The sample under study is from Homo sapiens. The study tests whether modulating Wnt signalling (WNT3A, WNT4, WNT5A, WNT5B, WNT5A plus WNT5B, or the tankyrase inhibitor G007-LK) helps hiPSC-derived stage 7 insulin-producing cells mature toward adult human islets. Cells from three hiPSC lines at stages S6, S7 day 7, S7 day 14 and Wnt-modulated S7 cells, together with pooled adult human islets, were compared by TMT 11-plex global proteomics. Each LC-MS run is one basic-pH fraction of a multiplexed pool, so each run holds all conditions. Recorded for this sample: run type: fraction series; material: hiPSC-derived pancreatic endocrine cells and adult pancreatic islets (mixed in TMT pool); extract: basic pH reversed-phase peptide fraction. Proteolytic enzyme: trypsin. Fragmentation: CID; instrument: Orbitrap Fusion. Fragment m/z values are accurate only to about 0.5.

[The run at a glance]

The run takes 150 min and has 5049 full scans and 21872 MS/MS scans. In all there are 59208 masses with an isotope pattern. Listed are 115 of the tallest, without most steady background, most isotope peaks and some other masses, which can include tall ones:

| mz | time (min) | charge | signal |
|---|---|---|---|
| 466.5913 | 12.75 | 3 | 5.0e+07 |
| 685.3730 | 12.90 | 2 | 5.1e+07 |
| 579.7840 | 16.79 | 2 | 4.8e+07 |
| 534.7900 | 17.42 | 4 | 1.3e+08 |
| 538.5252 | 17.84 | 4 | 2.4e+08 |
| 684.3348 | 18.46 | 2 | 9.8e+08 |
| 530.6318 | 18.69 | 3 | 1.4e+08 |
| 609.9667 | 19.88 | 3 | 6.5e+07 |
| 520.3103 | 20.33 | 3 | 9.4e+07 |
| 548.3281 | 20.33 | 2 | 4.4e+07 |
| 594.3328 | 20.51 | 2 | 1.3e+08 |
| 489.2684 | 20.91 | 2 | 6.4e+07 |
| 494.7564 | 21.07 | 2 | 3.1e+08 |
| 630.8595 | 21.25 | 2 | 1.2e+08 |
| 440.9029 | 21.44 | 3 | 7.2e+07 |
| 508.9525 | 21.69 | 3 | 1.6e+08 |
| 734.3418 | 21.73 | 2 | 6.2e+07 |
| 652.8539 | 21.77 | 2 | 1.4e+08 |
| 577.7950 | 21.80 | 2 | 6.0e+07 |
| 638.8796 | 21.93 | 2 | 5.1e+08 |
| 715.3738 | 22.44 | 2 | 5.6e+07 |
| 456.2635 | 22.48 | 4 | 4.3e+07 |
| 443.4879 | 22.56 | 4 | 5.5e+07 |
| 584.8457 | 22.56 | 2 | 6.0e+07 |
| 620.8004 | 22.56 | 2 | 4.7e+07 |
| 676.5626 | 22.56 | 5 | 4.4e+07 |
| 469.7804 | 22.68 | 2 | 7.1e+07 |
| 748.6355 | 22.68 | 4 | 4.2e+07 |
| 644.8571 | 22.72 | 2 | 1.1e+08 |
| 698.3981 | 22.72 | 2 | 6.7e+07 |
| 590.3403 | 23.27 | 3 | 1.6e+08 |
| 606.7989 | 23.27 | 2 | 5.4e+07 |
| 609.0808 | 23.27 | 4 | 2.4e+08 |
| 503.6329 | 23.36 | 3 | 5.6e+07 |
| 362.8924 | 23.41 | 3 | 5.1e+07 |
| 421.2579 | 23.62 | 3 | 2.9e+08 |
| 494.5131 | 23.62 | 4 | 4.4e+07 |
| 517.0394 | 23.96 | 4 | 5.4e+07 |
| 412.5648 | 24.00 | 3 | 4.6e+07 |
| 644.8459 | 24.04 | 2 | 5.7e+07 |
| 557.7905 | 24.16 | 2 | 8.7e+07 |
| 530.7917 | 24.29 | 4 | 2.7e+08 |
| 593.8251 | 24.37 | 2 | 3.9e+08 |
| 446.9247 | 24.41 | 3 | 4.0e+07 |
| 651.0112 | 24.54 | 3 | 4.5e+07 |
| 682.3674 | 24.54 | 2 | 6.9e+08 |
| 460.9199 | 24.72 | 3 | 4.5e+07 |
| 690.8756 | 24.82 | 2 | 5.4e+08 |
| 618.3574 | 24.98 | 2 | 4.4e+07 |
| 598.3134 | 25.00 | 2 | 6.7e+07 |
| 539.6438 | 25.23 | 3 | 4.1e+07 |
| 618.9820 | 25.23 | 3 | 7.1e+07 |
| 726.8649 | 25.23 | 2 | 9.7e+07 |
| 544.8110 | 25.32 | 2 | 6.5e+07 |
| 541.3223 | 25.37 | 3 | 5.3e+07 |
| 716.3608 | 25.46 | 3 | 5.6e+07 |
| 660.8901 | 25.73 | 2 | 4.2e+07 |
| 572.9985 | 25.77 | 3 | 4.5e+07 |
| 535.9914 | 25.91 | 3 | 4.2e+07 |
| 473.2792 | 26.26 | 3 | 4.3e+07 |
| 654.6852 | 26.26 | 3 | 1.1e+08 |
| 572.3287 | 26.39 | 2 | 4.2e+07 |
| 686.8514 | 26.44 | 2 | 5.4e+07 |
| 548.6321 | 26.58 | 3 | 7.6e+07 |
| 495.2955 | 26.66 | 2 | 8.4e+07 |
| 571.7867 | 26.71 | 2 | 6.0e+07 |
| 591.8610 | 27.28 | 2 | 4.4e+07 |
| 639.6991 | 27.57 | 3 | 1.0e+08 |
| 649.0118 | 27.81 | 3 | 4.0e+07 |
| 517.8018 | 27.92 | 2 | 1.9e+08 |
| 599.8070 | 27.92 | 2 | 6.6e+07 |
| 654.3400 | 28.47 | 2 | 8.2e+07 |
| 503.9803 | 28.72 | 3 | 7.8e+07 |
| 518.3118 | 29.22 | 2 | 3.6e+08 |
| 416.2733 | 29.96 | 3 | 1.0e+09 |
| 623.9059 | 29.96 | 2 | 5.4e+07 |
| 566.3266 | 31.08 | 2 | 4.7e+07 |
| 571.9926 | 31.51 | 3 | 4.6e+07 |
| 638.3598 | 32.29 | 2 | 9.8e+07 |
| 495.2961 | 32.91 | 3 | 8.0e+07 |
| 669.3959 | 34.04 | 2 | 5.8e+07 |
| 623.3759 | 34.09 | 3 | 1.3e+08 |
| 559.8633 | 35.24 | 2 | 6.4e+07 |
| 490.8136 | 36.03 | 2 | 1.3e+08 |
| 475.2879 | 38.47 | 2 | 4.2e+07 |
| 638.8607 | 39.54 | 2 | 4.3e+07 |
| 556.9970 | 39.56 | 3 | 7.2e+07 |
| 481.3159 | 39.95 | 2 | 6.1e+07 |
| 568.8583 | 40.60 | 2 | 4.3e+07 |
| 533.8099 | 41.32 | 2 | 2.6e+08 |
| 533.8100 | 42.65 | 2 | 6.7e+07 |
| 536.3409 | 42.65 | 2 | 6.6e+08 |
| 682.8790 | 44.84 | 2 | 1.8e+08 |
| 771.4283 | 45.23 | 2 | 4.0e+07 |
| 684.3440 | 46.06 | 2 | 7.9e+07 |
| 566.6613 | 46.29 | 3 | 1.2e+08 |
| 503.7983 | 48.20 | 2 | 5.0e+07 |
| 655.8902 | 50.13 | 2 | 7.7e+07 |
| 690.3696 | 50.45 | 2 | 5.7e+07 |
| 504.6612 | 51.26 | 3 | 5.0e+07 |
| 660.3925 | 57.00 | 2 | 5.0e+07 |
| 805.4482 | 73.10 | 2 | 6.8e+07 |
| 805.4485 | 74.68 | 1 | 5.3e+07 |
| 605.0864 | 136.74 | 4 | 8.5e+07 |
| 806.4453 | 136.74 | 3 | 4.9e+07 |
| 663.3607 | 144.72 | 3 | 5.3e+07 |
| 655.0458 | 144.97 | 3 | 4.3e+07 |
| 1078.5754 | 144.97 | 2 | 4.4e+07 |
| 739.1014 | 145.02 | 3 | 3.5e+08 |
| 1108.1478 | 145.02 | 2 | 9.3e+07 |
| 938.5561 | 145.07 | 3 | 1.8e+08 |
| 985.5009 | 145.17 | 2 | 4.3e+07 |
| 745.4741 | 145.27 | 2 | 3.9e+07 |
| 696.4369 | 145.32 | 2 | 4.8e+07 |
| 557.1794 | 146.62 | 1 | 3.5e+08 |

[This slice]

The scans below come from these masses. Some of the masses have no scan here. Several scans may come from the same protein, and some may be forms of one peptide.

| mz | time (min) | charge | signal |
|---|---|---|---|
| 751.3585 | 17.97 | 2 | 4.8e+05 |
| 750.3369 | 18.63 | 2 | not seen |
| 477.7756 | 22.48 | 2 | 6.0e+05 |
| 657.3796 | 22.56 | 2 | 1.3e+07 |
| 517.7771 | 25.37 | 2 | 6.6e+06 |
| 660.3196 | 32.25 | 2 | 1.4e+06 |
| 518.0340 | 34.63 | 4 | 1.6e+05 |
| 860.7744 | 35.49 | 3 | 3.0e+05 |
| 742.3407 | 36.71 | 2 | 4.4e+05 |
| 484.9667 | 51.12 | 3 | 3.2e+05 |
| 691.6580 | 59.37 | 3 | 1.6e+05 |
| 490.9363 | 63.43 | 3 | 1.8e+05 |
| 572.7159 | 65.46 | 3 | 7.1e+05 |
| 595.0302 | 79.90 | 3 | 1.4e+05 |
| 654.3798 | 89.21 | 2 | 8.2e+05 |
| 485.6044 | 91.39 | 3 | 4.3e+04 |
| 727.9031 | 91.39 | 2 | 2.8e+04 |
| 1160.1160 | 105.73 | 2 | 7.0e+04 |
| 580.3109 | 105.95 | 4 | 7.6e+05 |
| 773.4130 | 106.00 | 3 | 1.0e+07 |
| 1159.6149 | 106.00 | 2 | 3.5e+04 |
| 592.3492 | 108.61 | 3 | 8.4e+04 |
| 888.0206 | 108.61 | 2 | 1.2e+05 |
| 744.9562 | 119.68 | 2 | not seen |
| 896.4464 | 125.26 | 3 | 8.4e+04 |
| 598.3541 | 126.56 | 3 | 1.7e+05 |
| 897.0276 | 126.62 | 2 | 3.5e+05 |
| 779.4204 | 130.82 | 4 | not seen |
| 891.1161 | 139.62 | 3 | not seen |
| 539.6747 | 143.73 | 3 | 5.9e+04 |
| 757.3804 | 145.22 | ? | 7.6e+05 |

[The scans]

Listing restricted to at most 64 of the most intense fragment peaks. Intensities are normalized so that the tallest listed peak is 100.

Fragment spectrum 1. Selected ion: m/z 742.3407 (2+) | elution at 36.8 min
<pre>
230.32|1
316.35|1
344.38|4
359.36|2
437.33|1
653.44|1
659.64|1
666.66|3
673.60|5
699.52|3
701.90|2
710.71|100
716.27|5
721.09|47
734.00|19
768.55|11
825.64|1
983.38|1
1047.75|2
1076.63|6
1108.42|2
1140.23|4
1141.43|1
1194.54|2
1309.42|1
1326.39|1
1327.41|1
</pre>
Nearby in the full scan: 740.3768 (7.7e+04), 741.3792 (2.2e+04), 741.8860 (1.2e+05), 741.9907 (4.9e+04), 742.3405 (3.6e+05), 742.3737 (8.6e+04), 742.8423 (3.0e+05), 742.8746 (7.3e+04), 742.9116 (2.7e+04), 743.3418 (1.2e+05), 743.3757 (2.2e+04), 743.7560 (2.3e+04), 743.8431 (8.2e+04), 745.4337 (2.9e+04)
Labelled peaks:
437.33	y3 +MMR
344.38	b1 +(tmt)-N
316.35	a1
Putative IDs:
  (tmt)-NPAM(ox)MQEMMR - 0.85
  (tmt)-NPAMM(ox)QEMMR - 0.05

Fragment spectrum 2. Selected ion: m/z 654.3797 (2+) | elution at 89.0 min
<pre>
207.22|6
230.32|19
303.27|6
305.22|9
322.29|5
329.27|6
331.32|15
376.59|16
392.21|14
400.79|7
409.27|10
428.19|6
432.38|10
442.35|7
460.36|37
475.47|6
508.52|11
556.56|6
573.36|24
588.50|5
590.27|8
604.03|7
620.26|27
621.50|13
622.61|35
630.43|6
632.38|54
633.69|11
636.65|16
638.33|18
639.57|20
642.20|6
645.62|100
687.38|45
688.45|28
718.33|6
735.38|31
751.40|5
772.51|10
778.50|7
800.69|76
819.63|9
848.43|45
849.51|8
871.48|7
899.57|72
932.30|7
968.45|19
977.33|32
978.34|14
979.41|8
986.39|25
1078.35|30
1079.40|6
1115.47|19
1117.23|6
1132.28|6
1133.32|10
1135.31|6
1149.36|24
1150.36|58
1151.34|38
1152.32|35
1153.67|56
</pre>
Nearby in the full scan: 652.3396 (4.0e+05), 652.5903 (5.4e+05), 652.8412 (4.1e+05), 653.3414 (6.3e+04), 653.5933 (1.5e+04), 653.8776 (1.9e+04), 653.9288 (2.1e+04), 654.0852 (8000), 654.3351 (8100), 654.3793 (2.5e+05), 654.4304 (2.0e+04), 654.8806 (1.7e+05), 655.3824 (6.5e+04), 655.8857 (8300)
Labelled peaks:
322.29	y2 +FR
409.27	y3 +S
508.52	y4 +V
735.38	y6 +NL
848.43	y7 +I
977.33	y8 +E
331.32	b1 +(tmt)-T
460.36	b2 +E
573.36	b3 +I
687.38	b4 +N
800.69	b5 +L
899.57	b6 +V
986.39	b7 +S
305.22	y2-NH3
392.21	y3-NH3
718.33	y6-NH3
442.35	b2-H2O
968.45	b7-H2O
303.27	a1
432.38	a2
772.51	a5
871.48	a6
645.62	prec-H2O^2
849.51	y7 isotope
978.34	y8 isotope
Putative IDs:
  (tmt)-TEINLVSFR - 0.99

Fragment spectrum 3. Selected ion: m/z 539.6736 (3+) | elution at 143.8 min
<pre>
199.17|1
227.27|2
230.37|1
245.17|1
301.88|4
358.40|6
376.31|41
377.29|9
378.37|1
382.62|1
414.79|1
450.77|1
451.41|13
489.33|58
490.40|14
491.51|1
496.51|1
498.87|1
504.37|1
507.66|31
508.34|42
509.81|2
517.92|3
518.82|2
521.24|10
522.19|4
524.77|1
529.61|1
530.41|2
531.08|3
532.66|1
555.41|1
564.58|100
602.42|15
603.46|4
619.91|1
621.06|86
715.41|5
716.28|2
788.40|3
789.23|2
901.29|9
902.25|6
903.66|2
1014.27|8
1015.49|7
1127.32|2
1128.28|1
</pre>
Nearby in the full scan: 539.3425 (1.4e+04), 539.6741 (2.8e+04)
Labelled peaks:
376.31	y1 +K(tmt)
489.33	y2 +L
602.42	y3 +I
301.88	y3^2
715.41	y4 +L
901.29	y6 +GE
451.41	y6^2
507.66	y7^2 +I
621.06	y9^2 +PQ(deam)
564.58	b8^2
490.40	y2 isotope
Putative IDs:
  (tmt)-FPQ(deam)IGELILK(tmt) - 0.95

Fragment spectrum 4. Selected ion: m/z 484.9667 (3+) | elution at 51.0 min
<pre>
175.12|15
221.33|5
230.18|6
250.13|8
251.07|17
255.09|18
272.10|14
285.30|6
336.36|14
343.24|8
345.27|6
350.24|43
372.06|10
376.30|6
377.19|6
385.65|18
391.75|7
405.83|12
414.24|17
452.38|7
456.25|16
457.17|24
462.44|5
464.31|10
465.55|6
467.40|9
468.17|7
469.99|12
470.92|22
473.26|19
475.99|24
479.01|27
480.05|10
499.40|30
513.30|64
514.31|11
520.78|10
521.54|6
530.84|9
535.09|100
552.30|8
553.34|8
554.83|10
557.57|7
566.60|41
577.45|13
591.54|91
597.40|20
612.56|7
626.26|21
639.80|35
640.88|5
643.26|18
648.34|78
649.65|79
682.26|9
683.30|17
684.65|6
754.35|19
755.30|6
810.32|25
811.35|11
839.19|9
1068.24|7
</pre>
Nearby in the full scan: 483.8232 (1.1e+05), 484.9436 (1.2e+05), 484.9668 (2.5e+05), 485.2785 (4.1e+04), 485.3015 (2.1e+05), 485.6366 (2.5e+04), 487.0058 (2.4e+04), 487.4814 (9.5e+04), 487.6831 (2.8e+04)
Labelled peaks:
175.12	y1 +R
272.10	y2 +P
456.25	y4 +AL
513.30	y5 +G
626.26	y6 +L
683.30	y7 +G
754.35	y8 +A
343.24	b1 +(tmt)-L
250.13	b2^2 +R
350.24	b4^2 +AE
385.65	b5^2 +A
414.24	b6^2 +G
470.92	b7^2 +L
535.09	b9^2 +GA
591.54	b10^2 +L
639.80	b11^2 +P
255.09	y2-NH3
552.30	b3-H2O
499.40	b2 or b8^2
479.01	prec-H2O^3
514.31	y5 isotope
755.30	y8 isotope
Putative IDs:
  (tmt)-LRAEAGLGALPR - 0.99

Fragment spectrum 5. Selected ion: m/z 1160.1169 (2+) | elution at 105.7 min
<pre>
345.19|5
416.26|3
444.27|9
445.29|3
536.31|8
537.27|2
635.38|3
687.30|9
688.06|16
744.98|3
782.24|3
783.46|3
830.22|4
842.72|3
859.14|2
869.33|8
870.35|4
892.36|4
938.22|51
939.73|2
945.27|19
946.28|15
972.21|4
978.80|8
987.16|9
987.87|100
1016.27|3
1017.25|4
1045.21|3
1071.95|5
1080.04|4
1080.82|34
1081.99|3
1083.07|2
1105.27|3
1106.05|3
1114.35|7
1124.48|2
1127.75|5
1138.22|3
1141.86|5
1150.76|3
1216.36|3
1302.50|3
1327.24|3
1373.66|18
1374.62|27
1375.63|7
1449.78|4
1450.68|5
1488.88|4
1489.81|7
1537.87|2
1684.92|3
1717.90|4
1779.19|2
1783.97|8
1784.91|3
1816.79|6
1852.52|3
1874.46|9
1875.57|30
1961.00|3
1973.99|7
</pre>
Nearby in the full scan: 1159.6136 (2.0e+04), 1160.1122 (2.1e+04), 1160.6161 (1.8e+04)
Labelled peaks:
536.31	y2 +C(cam)K(tmt)
635.38	y3 +V
782.24	y4 +F
869.33	y5 +S
1016.27	y6 +F
1373.66	y7 +K(tmt)
687.30	y7^2
1488.88	y8 +D
744.98	y8^2
938.22	y11^2 +PC(cam)E
1973.99	y12 +V
987.87	y12^2
345.19	b1 +(tmt)-D
444.27	b2 +V
830.22	b5 +PC(cam)E
945.27	b6 +D
1302.50	b7 +K(tmt)
1449.78	b8 +F
416.26	a2
1150.76	prec-H2O^2
445.29	b2 isotope
537.27	y2 isotope
870.35	y5 isotope
Putative IDs:
  (tmt)-DVPC(cam)EDK(tmt)FSFVC(cam)K(tmt) via the M+1 peak - 0.99

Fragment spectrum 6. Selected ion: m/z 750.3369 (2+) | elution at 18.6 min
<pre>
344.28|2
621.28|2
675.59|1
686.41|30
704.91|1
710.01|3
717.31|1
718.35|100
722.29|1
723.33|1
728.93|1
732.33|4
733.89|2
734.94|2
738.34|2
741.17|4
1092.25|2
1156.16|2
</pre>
Labelled peaks:
710.01	y5
741.17	prec-H2O^2
Putative IDs:
  (tmt)-NPAMM(ox)QEM(ox)MR - 0.15
  (tmt)-NPAM(ox)MQEM(ox)MR - 0.15
  (tmt)-NPAMM(ox)QEMM(ox)R - 0.10
  (tmt)-NPAM(ox)MQEMM(ox)R - 0.10

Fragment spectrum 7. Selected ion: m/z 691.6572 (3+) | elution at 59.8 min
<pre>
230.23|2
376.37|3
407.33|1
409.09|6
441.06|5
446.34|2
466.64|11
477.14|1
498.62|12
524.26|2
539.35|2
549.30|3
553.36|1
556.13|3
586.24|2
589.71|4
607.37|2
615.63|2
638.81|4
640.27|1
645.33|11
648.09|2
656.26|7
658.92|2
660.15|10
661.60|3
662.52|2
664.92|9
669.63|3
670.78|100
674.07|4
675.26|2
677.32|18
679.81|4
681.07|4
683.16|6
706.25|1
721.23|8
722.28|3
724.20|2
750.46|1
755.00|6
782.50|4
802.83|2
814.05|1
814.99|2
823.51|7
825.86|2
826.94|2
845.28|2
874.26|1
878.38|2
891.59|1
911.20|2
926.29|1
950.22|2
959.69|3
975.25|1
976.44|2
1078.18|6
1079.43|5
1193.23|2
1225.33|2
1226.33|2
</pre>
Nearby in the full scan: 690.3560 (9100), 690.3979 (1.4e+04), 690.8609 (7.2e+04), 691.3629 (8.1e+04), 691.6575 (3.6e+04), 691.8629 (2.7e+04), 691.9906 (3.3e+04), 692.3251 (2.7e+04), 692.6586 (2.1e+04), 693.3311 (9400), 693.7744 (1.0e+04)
Labelled peaks:
724.20	y6
441.06	y7^2 +R
498.62	y8^2 +D
677.32	y11^2 +IED
446.34	b2 +(tmt)-TD
721.23	b4 +C(cam)D
950.22	b14^2
722.28	b4 isotope
Putative IDs:
  (tmt)-TDC(cam)DIEDDRLAAM(ox)FR - 0.90

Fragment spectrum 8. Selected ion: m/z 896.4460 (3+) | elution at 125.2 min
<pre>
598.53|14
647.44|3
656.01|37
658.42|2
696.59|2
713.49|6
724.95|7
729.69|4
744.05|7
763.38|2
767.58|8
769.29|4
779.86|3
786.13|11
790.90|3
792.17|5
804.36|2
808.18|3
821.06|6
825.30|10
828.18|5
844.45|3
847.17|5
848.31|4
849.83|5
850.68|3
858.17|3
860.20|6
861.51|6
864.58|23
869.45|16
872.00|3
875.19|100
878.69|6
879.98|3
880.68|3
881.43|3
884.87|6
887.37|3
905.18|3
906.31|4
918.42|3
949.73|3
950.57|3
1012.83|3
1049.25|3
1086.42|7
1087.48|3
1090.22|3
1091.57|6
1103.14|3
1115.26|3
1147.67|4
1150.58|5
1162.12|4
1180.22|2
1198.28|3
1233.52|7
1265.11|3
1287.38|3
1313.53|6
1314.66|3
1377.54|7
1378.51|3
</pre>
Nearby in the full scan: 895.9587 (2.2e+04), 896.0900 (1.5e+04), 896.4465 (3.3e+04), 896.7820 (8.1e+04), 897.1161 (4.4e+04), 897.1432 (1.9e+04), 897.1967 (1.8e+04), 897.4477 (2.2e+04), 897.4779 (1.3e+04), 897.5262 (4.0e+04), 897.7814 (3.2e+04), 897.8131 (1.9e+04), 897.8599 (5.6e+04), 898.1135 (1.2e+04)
Labelled peaks:
598.53	y7^2
656.01	y8^2 +D
713.49	y9^2 +N(deam)
658.42	b4
1377.54	b10
1378.51	b10 isotope
Putative IDs:
  (tmt)-VLSEC(cam)SPLM(ox)N(deam)DIFNK(tmt)EC(cam)R - 0.30
  (tmt)-VLSEC(cam)SPLM(ox)NDIFN(deam)K(tmt)EC(cam)R - 0.05

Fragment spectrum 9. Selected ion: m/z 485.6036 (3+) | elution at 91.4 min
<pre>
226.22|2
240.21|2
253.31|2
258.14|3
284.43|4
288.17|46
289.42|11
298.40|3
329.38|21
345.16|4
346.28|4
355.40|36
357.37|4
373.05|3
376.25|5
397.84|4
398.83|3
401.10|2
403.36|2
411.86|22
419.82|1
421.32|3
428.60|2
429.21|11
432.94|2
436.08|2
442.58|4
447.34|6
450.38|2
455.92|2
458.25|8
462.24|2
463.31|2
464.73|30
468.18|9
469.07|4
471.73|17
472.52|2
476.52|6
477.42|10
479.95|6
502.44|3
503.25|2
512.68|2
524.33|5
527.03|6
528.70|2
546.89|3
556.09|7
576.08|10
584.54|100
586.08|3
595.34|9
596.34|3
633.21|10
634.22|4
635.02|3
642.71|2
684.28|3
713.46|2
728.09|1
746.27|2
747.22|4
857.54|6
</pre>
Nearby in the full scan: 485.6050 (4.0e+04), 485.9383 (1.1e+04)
Labelled peaks:
288.17	y2 +LR
633.21	y5 +MVD
345.16	b1 +(tmt)-D
458.25	b2 +L
595.34	b3 +H
355.40	b4^2 +N
411.86	b5^2 +L
477.42	b6^2 +M
584.54	b8^2 +VD
468.18	b6-H2O^2
596.34	b3 isotope
634.22	y5 isotope
Putative IDs:
  (tmt)-DLHNLMVDLR - 0.99

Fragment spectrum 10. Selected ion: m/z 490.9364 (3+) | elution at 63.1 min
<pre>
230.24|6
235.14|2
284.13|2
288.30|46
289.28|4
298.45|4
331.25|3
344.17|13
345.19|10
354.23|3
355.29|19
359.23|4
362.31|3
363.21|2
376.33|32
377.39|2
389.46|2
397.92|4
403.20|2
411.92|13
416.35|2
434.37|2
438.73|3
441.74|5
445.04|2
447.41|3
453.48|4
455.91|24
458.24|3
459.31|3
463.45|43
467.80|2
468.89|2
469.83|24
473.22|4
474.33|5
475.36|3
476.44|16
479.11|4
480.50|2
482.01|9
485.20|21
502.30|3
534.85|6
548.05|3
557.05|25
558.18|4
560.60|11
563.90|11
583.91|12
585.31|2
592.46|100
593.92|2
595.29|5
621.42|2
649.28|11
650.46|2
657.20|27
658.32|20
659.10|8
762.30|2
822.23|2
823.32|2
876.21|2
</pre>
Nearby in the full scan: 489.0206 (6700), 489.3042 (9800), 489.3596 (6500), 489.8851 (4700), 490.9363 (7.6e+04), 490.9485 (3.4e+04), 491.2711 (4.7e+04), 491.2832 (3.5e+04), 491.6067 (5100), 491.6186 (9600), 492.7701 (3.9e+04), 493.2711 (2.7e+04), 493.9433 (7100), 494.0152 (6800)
Against scan 9, the neutral mass is about 16.00 Da heavier. Recurring here: scan 9's b2, b3, b4^2, b5^2 and y2. Shifted by that mass, divided by the ion's charge: scan 9's b8^2 to 592.46, y5 to 649.28.
Labelled peaks:
288.30	y2 +LR
403.20	y3 +D
502.30	y4 +V
649.28	y5 +M(ox)
762.30	y6 +L
438.73	y7^2 +N
563.90	y9^2 +LH
376.33	y9^3
458.24	b2 +(tmt)-DL
595.29	b3 +H
355.29	b4^2 +N
411.92	b5^2 +L
534.85	b7^2 +M(ox)V
592.46	b8^2 +D
476.44	b6-H2O^2
650.46	y5 isotope
Putative IDs:
  (tmt)-DLHNLM(ox)VDLR - 0.99

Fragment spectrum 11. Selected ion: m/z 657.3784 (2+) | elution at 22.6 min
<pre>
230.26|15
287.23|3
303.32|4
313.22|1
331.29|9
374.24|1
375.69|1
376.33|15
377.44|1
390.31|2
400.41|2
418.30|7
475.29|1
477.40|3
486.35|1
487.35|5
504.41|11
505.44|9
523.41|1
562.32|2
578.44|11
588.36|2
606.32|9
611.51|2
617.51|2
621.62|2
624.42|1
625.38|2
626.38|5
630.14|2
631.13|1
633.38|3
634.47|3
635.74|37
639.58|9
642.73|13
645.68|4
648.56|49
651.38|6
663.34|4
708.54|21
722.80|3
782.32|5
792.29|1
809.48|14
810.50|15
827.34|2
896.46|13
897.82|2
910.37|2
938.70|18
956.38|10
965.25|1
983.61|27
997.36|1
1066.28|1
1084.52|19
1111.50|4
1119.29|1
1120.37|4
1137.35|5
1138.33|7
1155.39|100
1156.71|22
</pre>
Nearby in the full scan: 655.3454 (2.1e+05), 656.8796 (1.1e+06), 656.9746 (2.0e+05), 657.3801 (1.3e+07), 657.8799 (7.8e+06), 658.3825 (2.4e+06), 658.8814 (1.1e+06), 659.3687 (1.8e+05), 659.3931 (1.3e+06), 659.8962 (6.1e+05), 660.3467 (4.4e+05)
Labelled peaks:
376.33	y1 +K(tmt)
504.41	y2 +Q
651.38	y3 +F
708.54	y4 +G
809.48	y5 +T
896.46	y6 +S
983.61	y7 +S
331.29	b1 +(tmt)-T
418.30	b2 +S
606.32	b4 +ST
663.34	b5 +G
810.50	b6 +F
938.70	b7 +Q
633.38	y3-H2O
634.47	y3-NH3
400.41	b2-H2O
588.36	b4-H2O
303.32	a1
390.31	a2
477.40	a3
578.44	a4
648.56	prec-H2O^2
377.44	y1 isotope
Putative IDs:
  (tmt)-TSSTGFQK(tmt) - 0.99

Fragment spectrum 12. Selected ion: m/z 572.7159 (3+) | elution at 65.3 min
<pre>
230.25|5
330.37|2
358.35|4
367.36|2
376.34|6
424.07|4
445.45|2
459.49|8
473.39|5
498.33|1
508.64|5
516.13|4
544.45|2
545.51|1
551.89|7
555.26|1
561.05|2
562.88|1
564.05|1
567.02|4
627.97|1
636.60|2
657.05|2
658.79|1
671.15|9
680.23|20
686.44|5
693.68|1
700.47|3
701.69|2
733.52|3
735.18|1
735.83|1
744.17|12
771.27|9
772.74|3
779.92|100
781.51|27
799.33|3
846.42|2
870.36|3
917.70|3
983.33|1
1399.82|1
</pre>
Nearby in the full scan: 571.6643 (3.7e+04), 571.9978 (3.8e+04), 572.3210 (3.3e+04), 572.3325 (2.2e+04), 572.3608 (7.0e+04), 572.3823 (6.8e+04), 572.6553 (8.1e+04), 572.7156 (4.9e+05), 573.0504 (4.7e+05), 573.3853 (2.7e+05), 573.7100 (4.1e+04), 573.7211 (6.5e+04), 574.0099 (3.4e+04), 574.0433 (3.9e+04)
Labelled peaks:
376.34	y1 +K(tmt)
733.52	y2 +K(tmt)
424.07	y3^2 +L
917.70	y4 +A
459.49	y4^2
516.13	y5^2 +L
636.60	y7^2 +QL
680.23	y8^2 +S
445.45	b2 +(tmt)-QS
686.44	b4 +QL
799.33	b5 +L
870.36	b6 +A
781.51	b5-H2O
330.37	a1
671.15	b8^2 or y8-H2O^2
567.02	prec-H2O^3
Putative IDs:
  (tmt)-QSQLLALK(tmt)K(tmt) - 0.99

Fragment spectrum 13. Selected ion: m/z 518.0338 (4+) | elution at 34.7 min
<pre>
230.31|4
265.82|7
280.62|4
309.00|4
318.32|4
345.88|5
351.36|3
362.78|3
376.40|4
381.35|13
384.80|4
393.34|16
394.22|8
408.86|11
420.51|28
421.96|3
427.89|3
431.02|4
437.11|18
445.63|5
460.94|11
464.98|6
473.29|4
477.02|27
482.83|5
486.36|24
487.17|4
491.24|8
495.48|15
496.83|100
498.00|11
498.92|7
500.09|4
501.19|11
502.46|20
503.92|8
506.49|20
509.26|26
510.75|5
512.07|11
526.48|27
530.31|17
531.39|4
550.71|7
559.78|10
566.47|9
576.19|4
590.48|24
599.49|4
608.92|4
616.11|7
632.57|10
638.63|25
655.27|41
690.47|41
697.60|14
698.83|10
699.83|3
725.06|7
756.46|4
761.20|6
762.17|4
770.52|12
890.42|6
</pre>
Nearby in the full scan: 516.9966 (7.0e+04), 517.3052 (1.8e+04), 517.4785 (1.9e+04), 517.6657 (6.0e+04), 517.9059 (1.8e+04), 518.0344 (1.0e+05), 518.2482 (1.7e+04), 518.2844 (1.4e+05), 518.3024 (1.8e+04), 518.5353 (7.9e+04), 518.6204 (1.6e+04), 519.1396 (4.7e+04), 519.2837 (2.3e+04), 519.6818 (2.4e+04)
Labelled peaks:
393.34	y3 +FAR
530.31	y4 +H
690.47	y5 +C(cam)
381.35	y6^2 +A
890.42	y7 +E
616.11	y10^2 +LVQ
420.51	b3^2 +(tmt)-K(tmt)HD
477.02	b4^2 +L
526.48	b5^2 +V
590.48	b6^2 +Q
655.27	b7^2 +E
460.94	b8^3 +A
770.52	b9^2 +C(cam)
632.57	b12^3 +HFA
531.39	y4 isotope
Putative IDs:
  (tmt)-K(tmt)HDLVQEAC(cam)HFAR - 0.99

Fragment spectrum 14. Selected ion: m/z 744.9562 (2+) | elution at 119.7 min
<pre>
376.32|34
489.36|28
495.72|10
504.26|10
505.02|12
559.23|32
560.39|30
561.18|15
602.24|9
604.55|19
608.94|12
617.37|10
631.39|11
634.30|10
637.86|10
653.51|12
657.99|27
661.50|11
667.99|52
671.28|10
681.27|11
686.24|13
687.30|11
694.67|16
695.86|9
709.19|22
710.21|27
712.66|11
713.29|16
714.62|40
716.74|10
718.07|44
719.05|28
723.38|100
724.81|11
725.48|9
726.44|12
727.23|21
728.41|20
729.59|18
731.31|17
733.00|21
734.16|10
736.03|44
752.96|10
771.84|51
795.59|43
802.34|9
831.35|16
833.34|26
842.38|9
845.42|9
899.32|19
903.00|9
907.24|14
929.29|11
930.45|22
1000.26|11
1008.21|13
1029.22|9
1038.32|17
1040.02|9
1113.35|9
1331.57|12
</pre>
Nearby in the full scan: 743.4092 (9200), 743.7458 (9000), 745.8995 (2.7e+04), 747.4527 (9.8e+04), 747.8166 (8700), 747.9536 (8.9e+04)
Labelled peaks:
376.32	y1 +K(tmt)
489.36	y2 +L
631.39	y4 +AA
831.35	y6 +LS
930.45	y7 +V
559.23	b3 +(tmt)-DVD
929.29	b7
736.03	prec-H2O^2
Putative IDs:
  (tmt)-DVDVLSAALK(tmt) - 0.99

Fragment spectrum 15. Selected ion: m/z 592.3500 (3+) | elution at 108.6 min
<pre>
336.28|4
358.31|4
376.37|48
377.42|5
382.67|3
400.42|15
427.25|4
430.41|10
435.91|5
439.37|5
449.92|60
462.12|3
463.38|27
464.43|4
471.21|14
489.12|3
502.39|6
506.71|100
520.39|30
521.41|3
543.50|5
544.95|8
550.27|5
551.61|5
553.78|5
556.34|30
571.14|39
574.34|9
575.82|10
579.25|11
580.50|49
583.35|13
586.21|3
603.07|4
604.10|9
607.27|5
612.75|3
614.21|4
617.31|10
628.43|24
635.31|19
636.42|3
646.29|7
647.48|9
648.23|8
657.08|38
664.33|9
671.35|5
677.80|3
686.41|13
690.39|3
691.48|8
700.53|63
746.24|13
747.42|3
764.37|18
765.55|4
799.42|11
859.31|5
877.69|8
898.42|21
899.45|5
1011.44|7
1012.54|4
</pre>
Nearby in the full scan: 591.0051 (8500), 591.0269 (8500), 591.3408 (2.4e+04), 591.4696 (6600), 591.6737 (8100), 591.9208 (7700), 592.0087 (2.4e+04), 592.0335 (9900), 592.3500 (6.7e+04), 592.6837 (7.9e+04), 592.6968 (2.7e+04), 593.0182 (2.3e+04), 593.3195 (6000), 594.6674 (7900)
Labelled peaks:
376.37	y1 +K(tmt)
463.38	y2 +S
520.39	y3 +G
635.31	y4 +D
764.37	y5 +E
877.69	y6 +I
439.37	y6^2
543.50	b3 +(tmt)-TVL
671.35	b4 +Q
799.42	b5 +Q
400.42	b5^2
898.42	b6 +V
449.92	b6^2
506.71	b7^2 +I
571.14	b8^2 +E
628.43	b9^2 +D
657.08	b10^2 +G
700.53	b11^2 +S
358.31	y1-H2O
502.39	y3-H2O
430.41	b2 or y6-H2O^2
617.31	y4-H2O or y9^2
377.42	y1 isotope
464.43	y2 isotope
521.41	y3 isotope
636.42	y4 isotope
765.55	y5 isotope
899.45	b6 isotope
Putative IDs:
  (tmt)-TVLQQVIEDGSK(tmt) - 0.99

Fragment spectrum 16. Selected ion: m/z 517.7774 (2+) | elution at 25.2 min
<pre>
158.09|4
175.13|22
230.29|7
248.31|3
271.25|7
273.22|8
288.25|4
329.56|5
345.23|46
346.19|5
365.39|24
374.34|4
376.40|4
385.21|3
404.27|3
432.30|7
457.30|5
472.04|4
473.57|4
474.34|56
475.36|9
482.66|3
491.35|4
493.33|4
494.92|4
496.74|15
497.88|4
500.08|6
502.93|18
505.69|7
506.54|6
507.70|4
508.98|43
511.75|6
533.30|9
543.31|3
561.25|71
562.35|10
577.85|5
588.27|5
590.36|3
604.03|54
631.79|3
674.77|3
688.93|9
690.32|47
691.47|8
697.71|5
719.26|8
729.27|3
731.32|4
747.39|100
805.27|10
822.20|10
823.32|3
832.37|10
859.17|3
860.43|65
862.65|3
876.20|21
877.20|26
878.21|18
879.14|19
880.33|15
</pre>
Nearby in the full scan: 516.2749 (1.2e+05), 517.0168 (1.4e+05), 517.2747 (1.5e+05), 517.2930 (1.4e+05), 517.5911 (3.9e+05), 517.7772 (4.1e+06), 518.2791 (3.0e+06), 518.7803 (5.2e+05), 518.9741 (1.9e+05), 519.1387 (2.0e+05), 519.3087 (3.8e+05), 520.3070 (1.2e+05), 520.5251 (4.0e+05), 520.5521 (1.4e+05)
Labelled peaks: -
Putative IDs: unknown

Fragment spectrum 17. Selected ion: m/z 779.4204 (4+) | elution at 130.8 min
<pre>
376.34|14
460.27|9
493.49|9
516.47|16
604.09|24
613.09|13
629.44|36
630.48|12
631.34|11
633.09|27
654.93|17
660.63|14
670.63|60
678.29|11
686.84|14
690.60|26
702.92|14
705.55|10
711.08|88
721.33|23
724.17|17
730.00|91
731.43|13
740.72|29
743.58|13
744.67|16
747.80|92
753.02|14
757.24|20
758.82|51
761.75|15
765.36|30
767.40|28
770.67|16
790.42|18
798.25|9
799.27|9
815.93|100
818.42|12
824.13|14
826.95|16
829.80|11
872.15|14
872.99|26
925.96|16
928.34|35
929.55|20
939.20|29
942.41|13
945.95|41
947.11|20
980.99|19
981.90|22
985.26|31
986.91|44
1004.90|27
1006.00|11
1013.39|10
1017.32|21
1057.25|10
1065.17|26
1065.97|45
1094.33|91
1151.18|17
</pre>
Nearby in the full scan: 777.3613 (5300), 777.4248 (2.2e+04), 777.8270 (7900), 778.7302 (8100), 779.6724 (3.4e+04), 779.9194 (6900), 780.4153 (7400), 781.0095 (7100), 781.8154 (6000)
Labelled peaks:
376.34	y1 +K(tmt)
633.09	y6^2
690.60	y7^2 +D
815.93	y9^2 +NH
945.95	y11^2 +FI
981.90	y12^2 +A
1017.32	y13^2 +A
1065.97	y14^2 +P
711.08	y14^3
1094.33	y15^2 +G
730.00	y15^3
516.47	b3 +(tmt)-SAQ
629.44	b4 +L
613.09	b10^2
925.96	b15^2
604.09	b10-H2O^2
630.48	b4 isotope
Putative IDs:
  (tmt)-SAQLWLGPAAFINHDC(cam)K(tmt)PNC(cam)K(tmt) - 0.99

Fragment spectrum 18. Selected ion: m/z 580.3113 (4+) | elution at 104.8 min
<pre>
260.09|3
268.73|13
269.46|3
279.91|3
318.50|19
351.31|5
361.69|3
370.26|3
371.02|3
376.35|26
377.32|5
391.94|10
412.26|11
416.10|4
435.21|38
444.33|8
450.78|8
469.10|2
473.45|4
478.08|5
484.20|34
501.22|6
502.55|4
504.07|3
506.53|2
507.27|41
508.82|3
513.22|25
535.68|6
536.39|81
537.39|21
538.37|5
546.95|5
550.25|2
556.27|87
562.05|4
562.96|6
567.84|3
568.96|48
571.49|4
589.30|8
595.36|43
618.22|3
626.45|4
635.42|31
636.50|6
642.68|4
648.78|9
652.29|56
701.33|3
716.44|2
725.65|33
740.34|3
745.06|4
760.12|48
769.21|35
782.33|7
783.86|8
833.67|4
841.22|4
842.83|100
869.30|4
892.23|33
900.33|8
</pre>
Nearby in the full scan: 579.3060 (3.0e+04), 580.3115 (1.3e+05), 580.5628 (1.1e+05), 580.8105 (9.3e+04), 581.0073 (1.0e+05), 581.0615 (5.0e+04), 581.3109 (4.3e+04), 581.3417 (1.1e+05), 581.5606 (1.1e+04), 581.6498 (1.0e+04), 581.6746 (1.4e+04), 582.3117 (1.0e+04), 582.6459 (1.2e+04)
Labelled peaks:
376.35	y1 +K(tmt)
536.39	y2 +C(cam)
268.73	y2^2
635.42	y3 +V
318.50	y3^2
391.94	y4^2 +F
508.82	y6^2 +FS
745.06	y8^2 +DK(tmt)
444.33	b2 +(tmt)-DV
701.33	b4 +PC(cam)
652.29	b7^2 +EDK(tmt)
725.65	b8^2 +F
769.21	b9^2 +S
842.83	b10^2 +F
892.23	b11^2 +V
760.12	b9-H2O^2
377.32	y1 isotope
537.39	y2 isotope
636.50	y3 isotope
Putative IDs:
  (tmt)-DVPC(cam)EDK(tmt)FSFVC(cam)K(tmt) - 0.99

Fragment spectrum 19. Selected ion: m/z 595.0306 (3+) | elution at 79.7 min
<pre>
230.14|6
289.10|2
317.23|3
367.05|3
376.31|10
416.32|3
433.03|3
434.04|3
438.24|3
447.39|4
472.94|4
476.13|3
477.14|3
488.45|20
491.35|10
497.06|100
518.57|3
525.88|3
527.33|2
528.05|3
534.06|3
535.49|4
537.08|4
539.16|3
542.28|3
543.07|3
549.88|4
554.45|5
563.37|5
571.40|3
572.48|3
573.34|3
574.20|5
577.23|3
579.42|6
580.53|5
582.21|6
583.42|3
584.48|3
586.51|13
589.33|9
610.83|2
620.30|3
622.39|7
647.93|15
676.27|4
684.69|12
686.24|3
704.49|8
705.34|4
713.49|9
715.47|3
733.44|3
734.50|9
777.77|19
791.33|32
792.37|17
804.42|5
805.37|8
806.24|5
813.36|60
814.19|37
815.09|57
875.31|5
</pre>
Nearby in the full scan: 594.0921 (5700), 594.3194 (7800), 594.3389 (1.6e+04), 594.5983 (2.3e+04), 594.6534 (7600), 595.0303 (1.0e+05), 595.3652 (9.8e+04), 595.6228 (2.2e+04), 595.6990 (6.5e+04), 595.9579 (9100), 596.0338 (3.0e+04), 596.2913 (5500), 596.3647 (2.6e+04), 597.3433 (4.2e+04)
Labelled peaks:
376.31	y1 +K(tmt)
497.06	y4^2 +QMK(tmt)
684.69	y7^2 +FLD
317.23	b1 +(tmt)-S
416.32	b2 +V
563.37	b3 +F
791.33	b5 +LD
704.49	b8^2 +QMK(tmt)
589.33	prec-H2O^3
792.37	b5 isotope
Putative IDs:
  (tmt)-SVFLDQMK(tmt)K(tmt) - 0.99

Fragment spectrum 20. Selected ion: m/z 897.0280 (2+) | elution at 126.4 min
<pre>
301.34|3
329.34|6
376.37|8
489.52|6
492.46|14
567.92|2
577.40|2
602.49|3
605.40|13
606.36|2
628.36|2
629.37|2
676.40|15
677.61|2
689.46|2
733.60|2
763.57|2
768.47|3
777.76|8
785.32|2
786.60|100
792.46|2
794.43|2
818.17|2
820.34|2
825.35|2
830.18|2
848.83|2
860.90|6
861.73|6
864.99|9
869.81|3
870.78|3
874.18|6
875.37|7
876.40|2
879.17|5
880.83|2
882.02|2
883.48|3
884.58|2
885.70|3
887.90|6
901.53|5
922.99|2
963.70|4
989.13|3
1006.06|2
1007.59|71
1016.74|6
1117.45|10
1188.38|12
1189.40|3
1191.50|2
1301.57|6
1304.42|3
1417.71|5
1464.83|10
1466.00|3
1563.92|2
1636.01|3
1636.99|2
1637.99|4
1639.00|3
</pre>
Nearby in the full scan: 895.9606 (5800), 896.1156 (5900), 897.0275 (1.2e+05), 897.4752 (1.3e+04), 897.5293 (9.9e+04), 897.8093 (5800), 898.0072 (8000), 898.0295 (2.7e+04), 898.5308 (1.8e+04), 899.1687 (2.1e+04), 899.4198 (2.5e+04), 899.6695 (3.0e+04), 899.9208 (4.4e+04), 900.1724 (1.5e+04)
Labelled peaks:
376.37	y1 +K(tmt)
489.52	y2 +L
602.49	y3 +L
689.46	y4 +S
786.60	y5 +P
901.53	y6 +D
1016.74	y7 +D
1117.45	y8 +T
1188.38	y9 +A
1464.83	y11 +YL
329.34	b1 +(tmt)-V
492.46	b2 +Y
605.40	b3 +L
676.40	b4 +A
1007.59	b7 +TDD
1417.71	b11
768.47	y5-H2O
883.48	y6-H2O
301.34	a1
577.40	a3
606.36	b3 isotope
1189.40	y9 isotope
1466.00	y11 isotope
Putative IDs:
  (tmt)-VYLATDDPSLLK(tmt) - 0.99

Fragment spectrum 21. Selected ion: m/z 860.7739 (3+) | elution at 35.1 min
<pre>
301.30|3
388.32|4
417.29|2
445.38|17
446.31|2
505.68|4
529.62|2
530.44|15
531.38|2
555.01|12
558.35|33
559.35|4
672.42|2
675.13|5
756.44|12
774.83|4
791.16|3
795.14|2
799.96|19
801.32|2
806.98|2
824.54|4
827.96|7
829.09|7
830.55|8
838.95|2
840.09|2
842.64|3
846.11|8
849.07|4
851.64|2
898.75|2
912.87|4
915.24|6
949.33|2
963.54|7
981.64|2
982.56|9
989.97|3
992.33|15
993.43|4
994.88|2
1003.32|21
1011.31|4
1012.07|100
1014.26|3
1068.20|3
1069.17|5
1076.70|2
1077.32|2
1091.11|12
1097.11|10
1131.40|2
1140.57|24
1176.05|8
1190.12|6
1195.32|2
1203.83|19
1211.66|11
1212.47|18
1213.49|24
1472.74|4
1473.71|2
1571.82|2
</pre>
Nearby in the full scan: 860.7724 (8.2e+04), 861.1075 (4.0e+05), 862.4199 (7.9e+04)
Labelled peaks:
756.44	y7
555.01	y10^2 +VPR
799.96	y14^2
915.24	y16^2 +TE
963.54	y17^2 +P
1012.07	y18^2 +P
675.13	y18^3
1097.11	y20^2 +GL
1140.57	y21^2 +S
301.30	b1 +(tmt)-A
388.32	b2 +S
445.38	b3 +G
558.35	b4 +L
982.56	b8
1472.74	b12
1571.82	b13 +V
1091.11	b19^2
1203.83	b21^2 +PQ
530.44	a4
1003.32	y18-H2O^2 or y18-NH3^2
446.31	b3 isotope
559.35	b4 isotope
1473.71	b12 isotope
Putative IDs:
  (tmt)-ASGLPPTESNC(cam)EVPRPSTAPQR - 0.99

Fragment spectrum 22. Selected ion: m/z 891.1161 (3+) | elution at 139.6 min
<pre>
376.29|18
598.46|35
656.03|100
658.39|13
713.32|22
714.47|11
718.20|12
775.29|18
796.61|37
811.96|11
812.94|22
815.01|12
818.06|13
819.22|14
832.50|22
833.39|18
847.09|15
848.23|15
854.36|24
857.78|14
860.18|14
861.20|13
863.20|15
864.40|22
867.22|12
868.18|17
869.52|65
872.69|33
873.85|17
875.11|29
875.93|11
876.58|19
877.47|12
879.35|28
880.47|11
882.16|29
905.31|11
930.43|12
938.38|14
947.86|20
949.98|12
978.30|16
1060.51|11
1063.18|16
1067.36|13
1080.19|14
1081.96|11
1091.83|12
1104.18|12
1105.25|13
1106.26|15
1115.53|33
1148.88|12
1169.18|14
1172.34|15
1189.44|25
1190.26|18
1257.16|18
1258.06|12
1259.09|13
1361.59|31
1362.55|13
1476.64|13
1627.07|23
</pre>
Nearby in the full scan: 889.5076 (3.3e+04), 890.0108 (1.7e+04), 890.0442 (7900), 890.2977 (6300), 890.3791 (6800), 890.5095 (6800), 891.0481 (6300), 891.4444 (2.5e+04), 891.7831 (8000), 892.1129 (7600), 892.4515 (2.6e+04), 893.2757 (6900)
Labelled peaks:
598.46	y7^2
656.03	y8^2 +D
713.32	y9^2 +N(deam)
1172.34	y17^2
658.39	b4
905.31	b6 +C(cam)S
1361.59	b10
1476.64	b11 +D
1169.18	b16^2
875.11	y12-H2O^2
1063.18	y15-H2O^2
1115.53	b8 or y16^2
1362.55	b10 isotope
Putative IDs:
  (tmt)-VLSEC(cam)SPLMN(deam)DIFNK(tmt)EC(cam)R - 0.98

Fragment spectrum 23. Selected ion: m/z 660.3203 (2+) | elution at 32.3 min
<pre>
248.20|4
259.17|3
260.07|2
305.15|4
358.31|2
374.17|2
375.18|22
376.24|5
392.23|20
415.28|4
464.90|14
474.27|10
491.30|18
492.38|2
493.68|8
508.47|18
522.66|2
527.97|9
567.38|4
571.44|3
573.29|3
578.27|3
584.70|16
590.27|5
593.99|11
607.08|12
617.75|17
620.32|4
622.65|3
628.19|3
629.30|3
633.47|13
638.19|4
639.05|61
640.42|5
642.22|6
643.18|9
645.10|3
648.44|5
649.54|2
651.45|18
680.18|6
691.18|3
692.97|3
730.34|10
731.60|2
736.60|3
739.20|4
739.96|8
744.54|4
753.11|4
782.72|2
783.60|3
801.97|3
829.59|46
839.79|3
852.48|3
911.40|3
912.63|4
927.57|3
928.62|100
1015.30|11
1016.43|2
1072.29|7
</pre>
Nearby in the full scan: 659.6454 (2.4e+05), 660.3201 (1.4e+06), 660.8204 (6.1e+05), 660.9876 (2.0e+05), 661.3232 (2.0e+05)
Labelled peaks:
248.20	y2 +ND
305.15	y3 +G
392.23	y4 +S
491.30	y5 +V
590.27	y6 +V
567.38	b3 +(tmt)-SSY
730.34	b4 +Y
829.59	b5 +V
928.62	b6 +V
374.17	y4-H2O
375.18	y4-NH3
474.27	y5-NH3
573.29	y6-NH3
651.45	prec-H2O^2
492.38	y5 isotope
Putative IDs:
  (tmt)-SSYYVVSGND - 0.99

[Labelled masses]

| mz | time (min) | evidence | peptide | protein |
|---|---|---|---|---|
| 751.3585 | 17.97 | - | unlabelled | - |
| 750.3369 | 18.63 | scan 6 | (tmt)-NPAMM(ox)QEM(ox)MR (only a guess) | UBQLN4 (or a close relative), if the peptide is right |
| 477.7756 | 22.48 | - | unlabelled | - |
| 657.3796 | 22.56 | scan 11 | (tmt)-TSSTGFQK(tmt) | REG1A |
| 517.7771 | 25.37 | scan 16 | unlabelled | - |
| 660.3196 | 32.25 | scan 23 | (tmt)-SSYYVVSGND | MAP1B |
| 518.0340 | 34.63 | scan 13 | (tmt)-K(tmt)HDLVQEAC(cam)HFAR | PIK3C2B |
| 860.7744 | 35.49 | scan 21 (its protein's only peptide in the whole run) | (tmt)-ASGLPPTESNC(cam)EVPRPSTAPQR | MARK2 (rests on one peptide) |
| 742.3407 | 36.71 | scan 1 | (tmt)-NPAM(ox)MQEMMR (site uncertain) | UBQLN4 (or a close relative) |
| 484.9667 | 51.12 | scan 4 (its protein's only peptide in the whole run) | (tmt)-LRAEAGLGALPR | PXMP2 (rests on one peptide) |
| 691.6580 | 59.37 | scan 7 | (tmt)-TDC(cam)DIEDDRLAAM(ox)FR | ACACA |
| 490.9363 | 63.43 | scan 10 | (tmt)-DLHNLM(ox)VDLR | CCDC51 |
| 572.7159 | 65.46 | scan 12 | (tmt)-QSQLLALK(tmt)K(tmt) | CDK5RAP3 |
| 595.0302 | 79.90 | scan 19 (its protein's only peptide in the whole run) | (tmt)-SVFLDQMK(tmt)K(tmt) | BZW2 (rests on one peptide) |
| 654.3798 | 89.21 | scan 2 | (tmt)-TEINLVSFR | CWC22 |
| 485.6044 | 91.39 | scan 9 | (tmt)-DLHNLMVDLR | CCDC51 |
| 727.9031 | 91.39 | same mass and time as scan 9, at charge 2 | (tmt)-DLHNLMVDLR | CCDC51 |
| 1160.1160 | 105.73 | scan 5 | (tmt)-DVPC(cam)EDK(tmt)FSFVC(cam)K(tmt) via the M+1 peak | REG1A |
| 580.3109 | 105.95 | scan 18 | (tmt)-DVPC(cam)EDK(tmt)FSFVC(cam)K(tmt) | REG1A |
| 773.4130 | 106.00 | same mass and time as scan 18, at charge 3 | (tmt)-DVPC(cam)EDK(tmt)FSFVC(cam)K(tmt) | REG1A |
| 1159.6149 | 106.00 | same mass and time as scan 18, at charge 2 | (tmt)-DVPC(cam)EDK(tmt)FSFVC(cam)K(tmt) | REG1A |
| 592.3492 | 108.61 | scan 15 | (tmt)-TVLQQVIEDGSK(tmt) | RARS2 |
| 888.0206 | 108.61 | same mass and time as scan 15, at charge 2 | (tmt)-TVLQQVIEDGSK(tmt) | RARS2 |
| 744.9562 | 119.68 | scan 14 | (tmt)-DVDVLSAALK(tmt) | CCDC51 |
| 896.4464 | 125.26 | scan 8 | (tmt)-VLSEC(cam)SPLM(ox)N(deam)DIFNK(tmt)EC(cam)R (only a guess) | COPB1, if the peptide is right |
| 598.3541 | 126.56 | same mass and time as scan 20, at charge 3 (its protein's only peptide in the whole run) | (tmt)-VYLATDDPSLLK(tmt) | FUT8 (rests on one peptide) |
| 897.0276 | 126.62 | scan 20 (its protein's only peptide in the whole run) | (tmt)-VYLATDDPSLLK(tmt) | FUT8 (rests on one peptide) |
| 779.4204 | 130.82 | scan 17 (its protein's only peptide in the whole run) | (tmt)-SAQLWLGPAAFINHDC(cam)K(tmt)PNC(cam)K(tmt) | KMT5C (rests on one peptide) |
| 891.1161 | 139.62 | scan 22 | (tmt)-VLSEC(cam)SPLMN(deam)DIFNK(tmt)EC(cam)R | COPB1 |
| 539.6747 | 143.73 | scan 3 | (tmt)-FPQ(deam)IGELILK(tmt) | CWC22 |
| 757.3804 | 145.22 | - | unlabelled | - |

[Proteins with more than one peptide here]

- Scans 2 and 3: 2 peptides of Pre-mRNA-splicing factor CWC22 homolog (CWC22, Q9HCG8). These scans cover residues 226-235 and 448-456 of its 908 residues.
- Scans 5, 11 and 18: 2 peptides of Lithostathine-1-alpha (REG1A, P05451). These scans cover residues 141-148 and 151-163 of its 166 residues.
- Scans 9, 10 and 14: 2 peptides of Mitochondrial potassium channel (CCDC51, Q96ER9). These scans cover residues 261-270 and 295-304 of its 411 residues.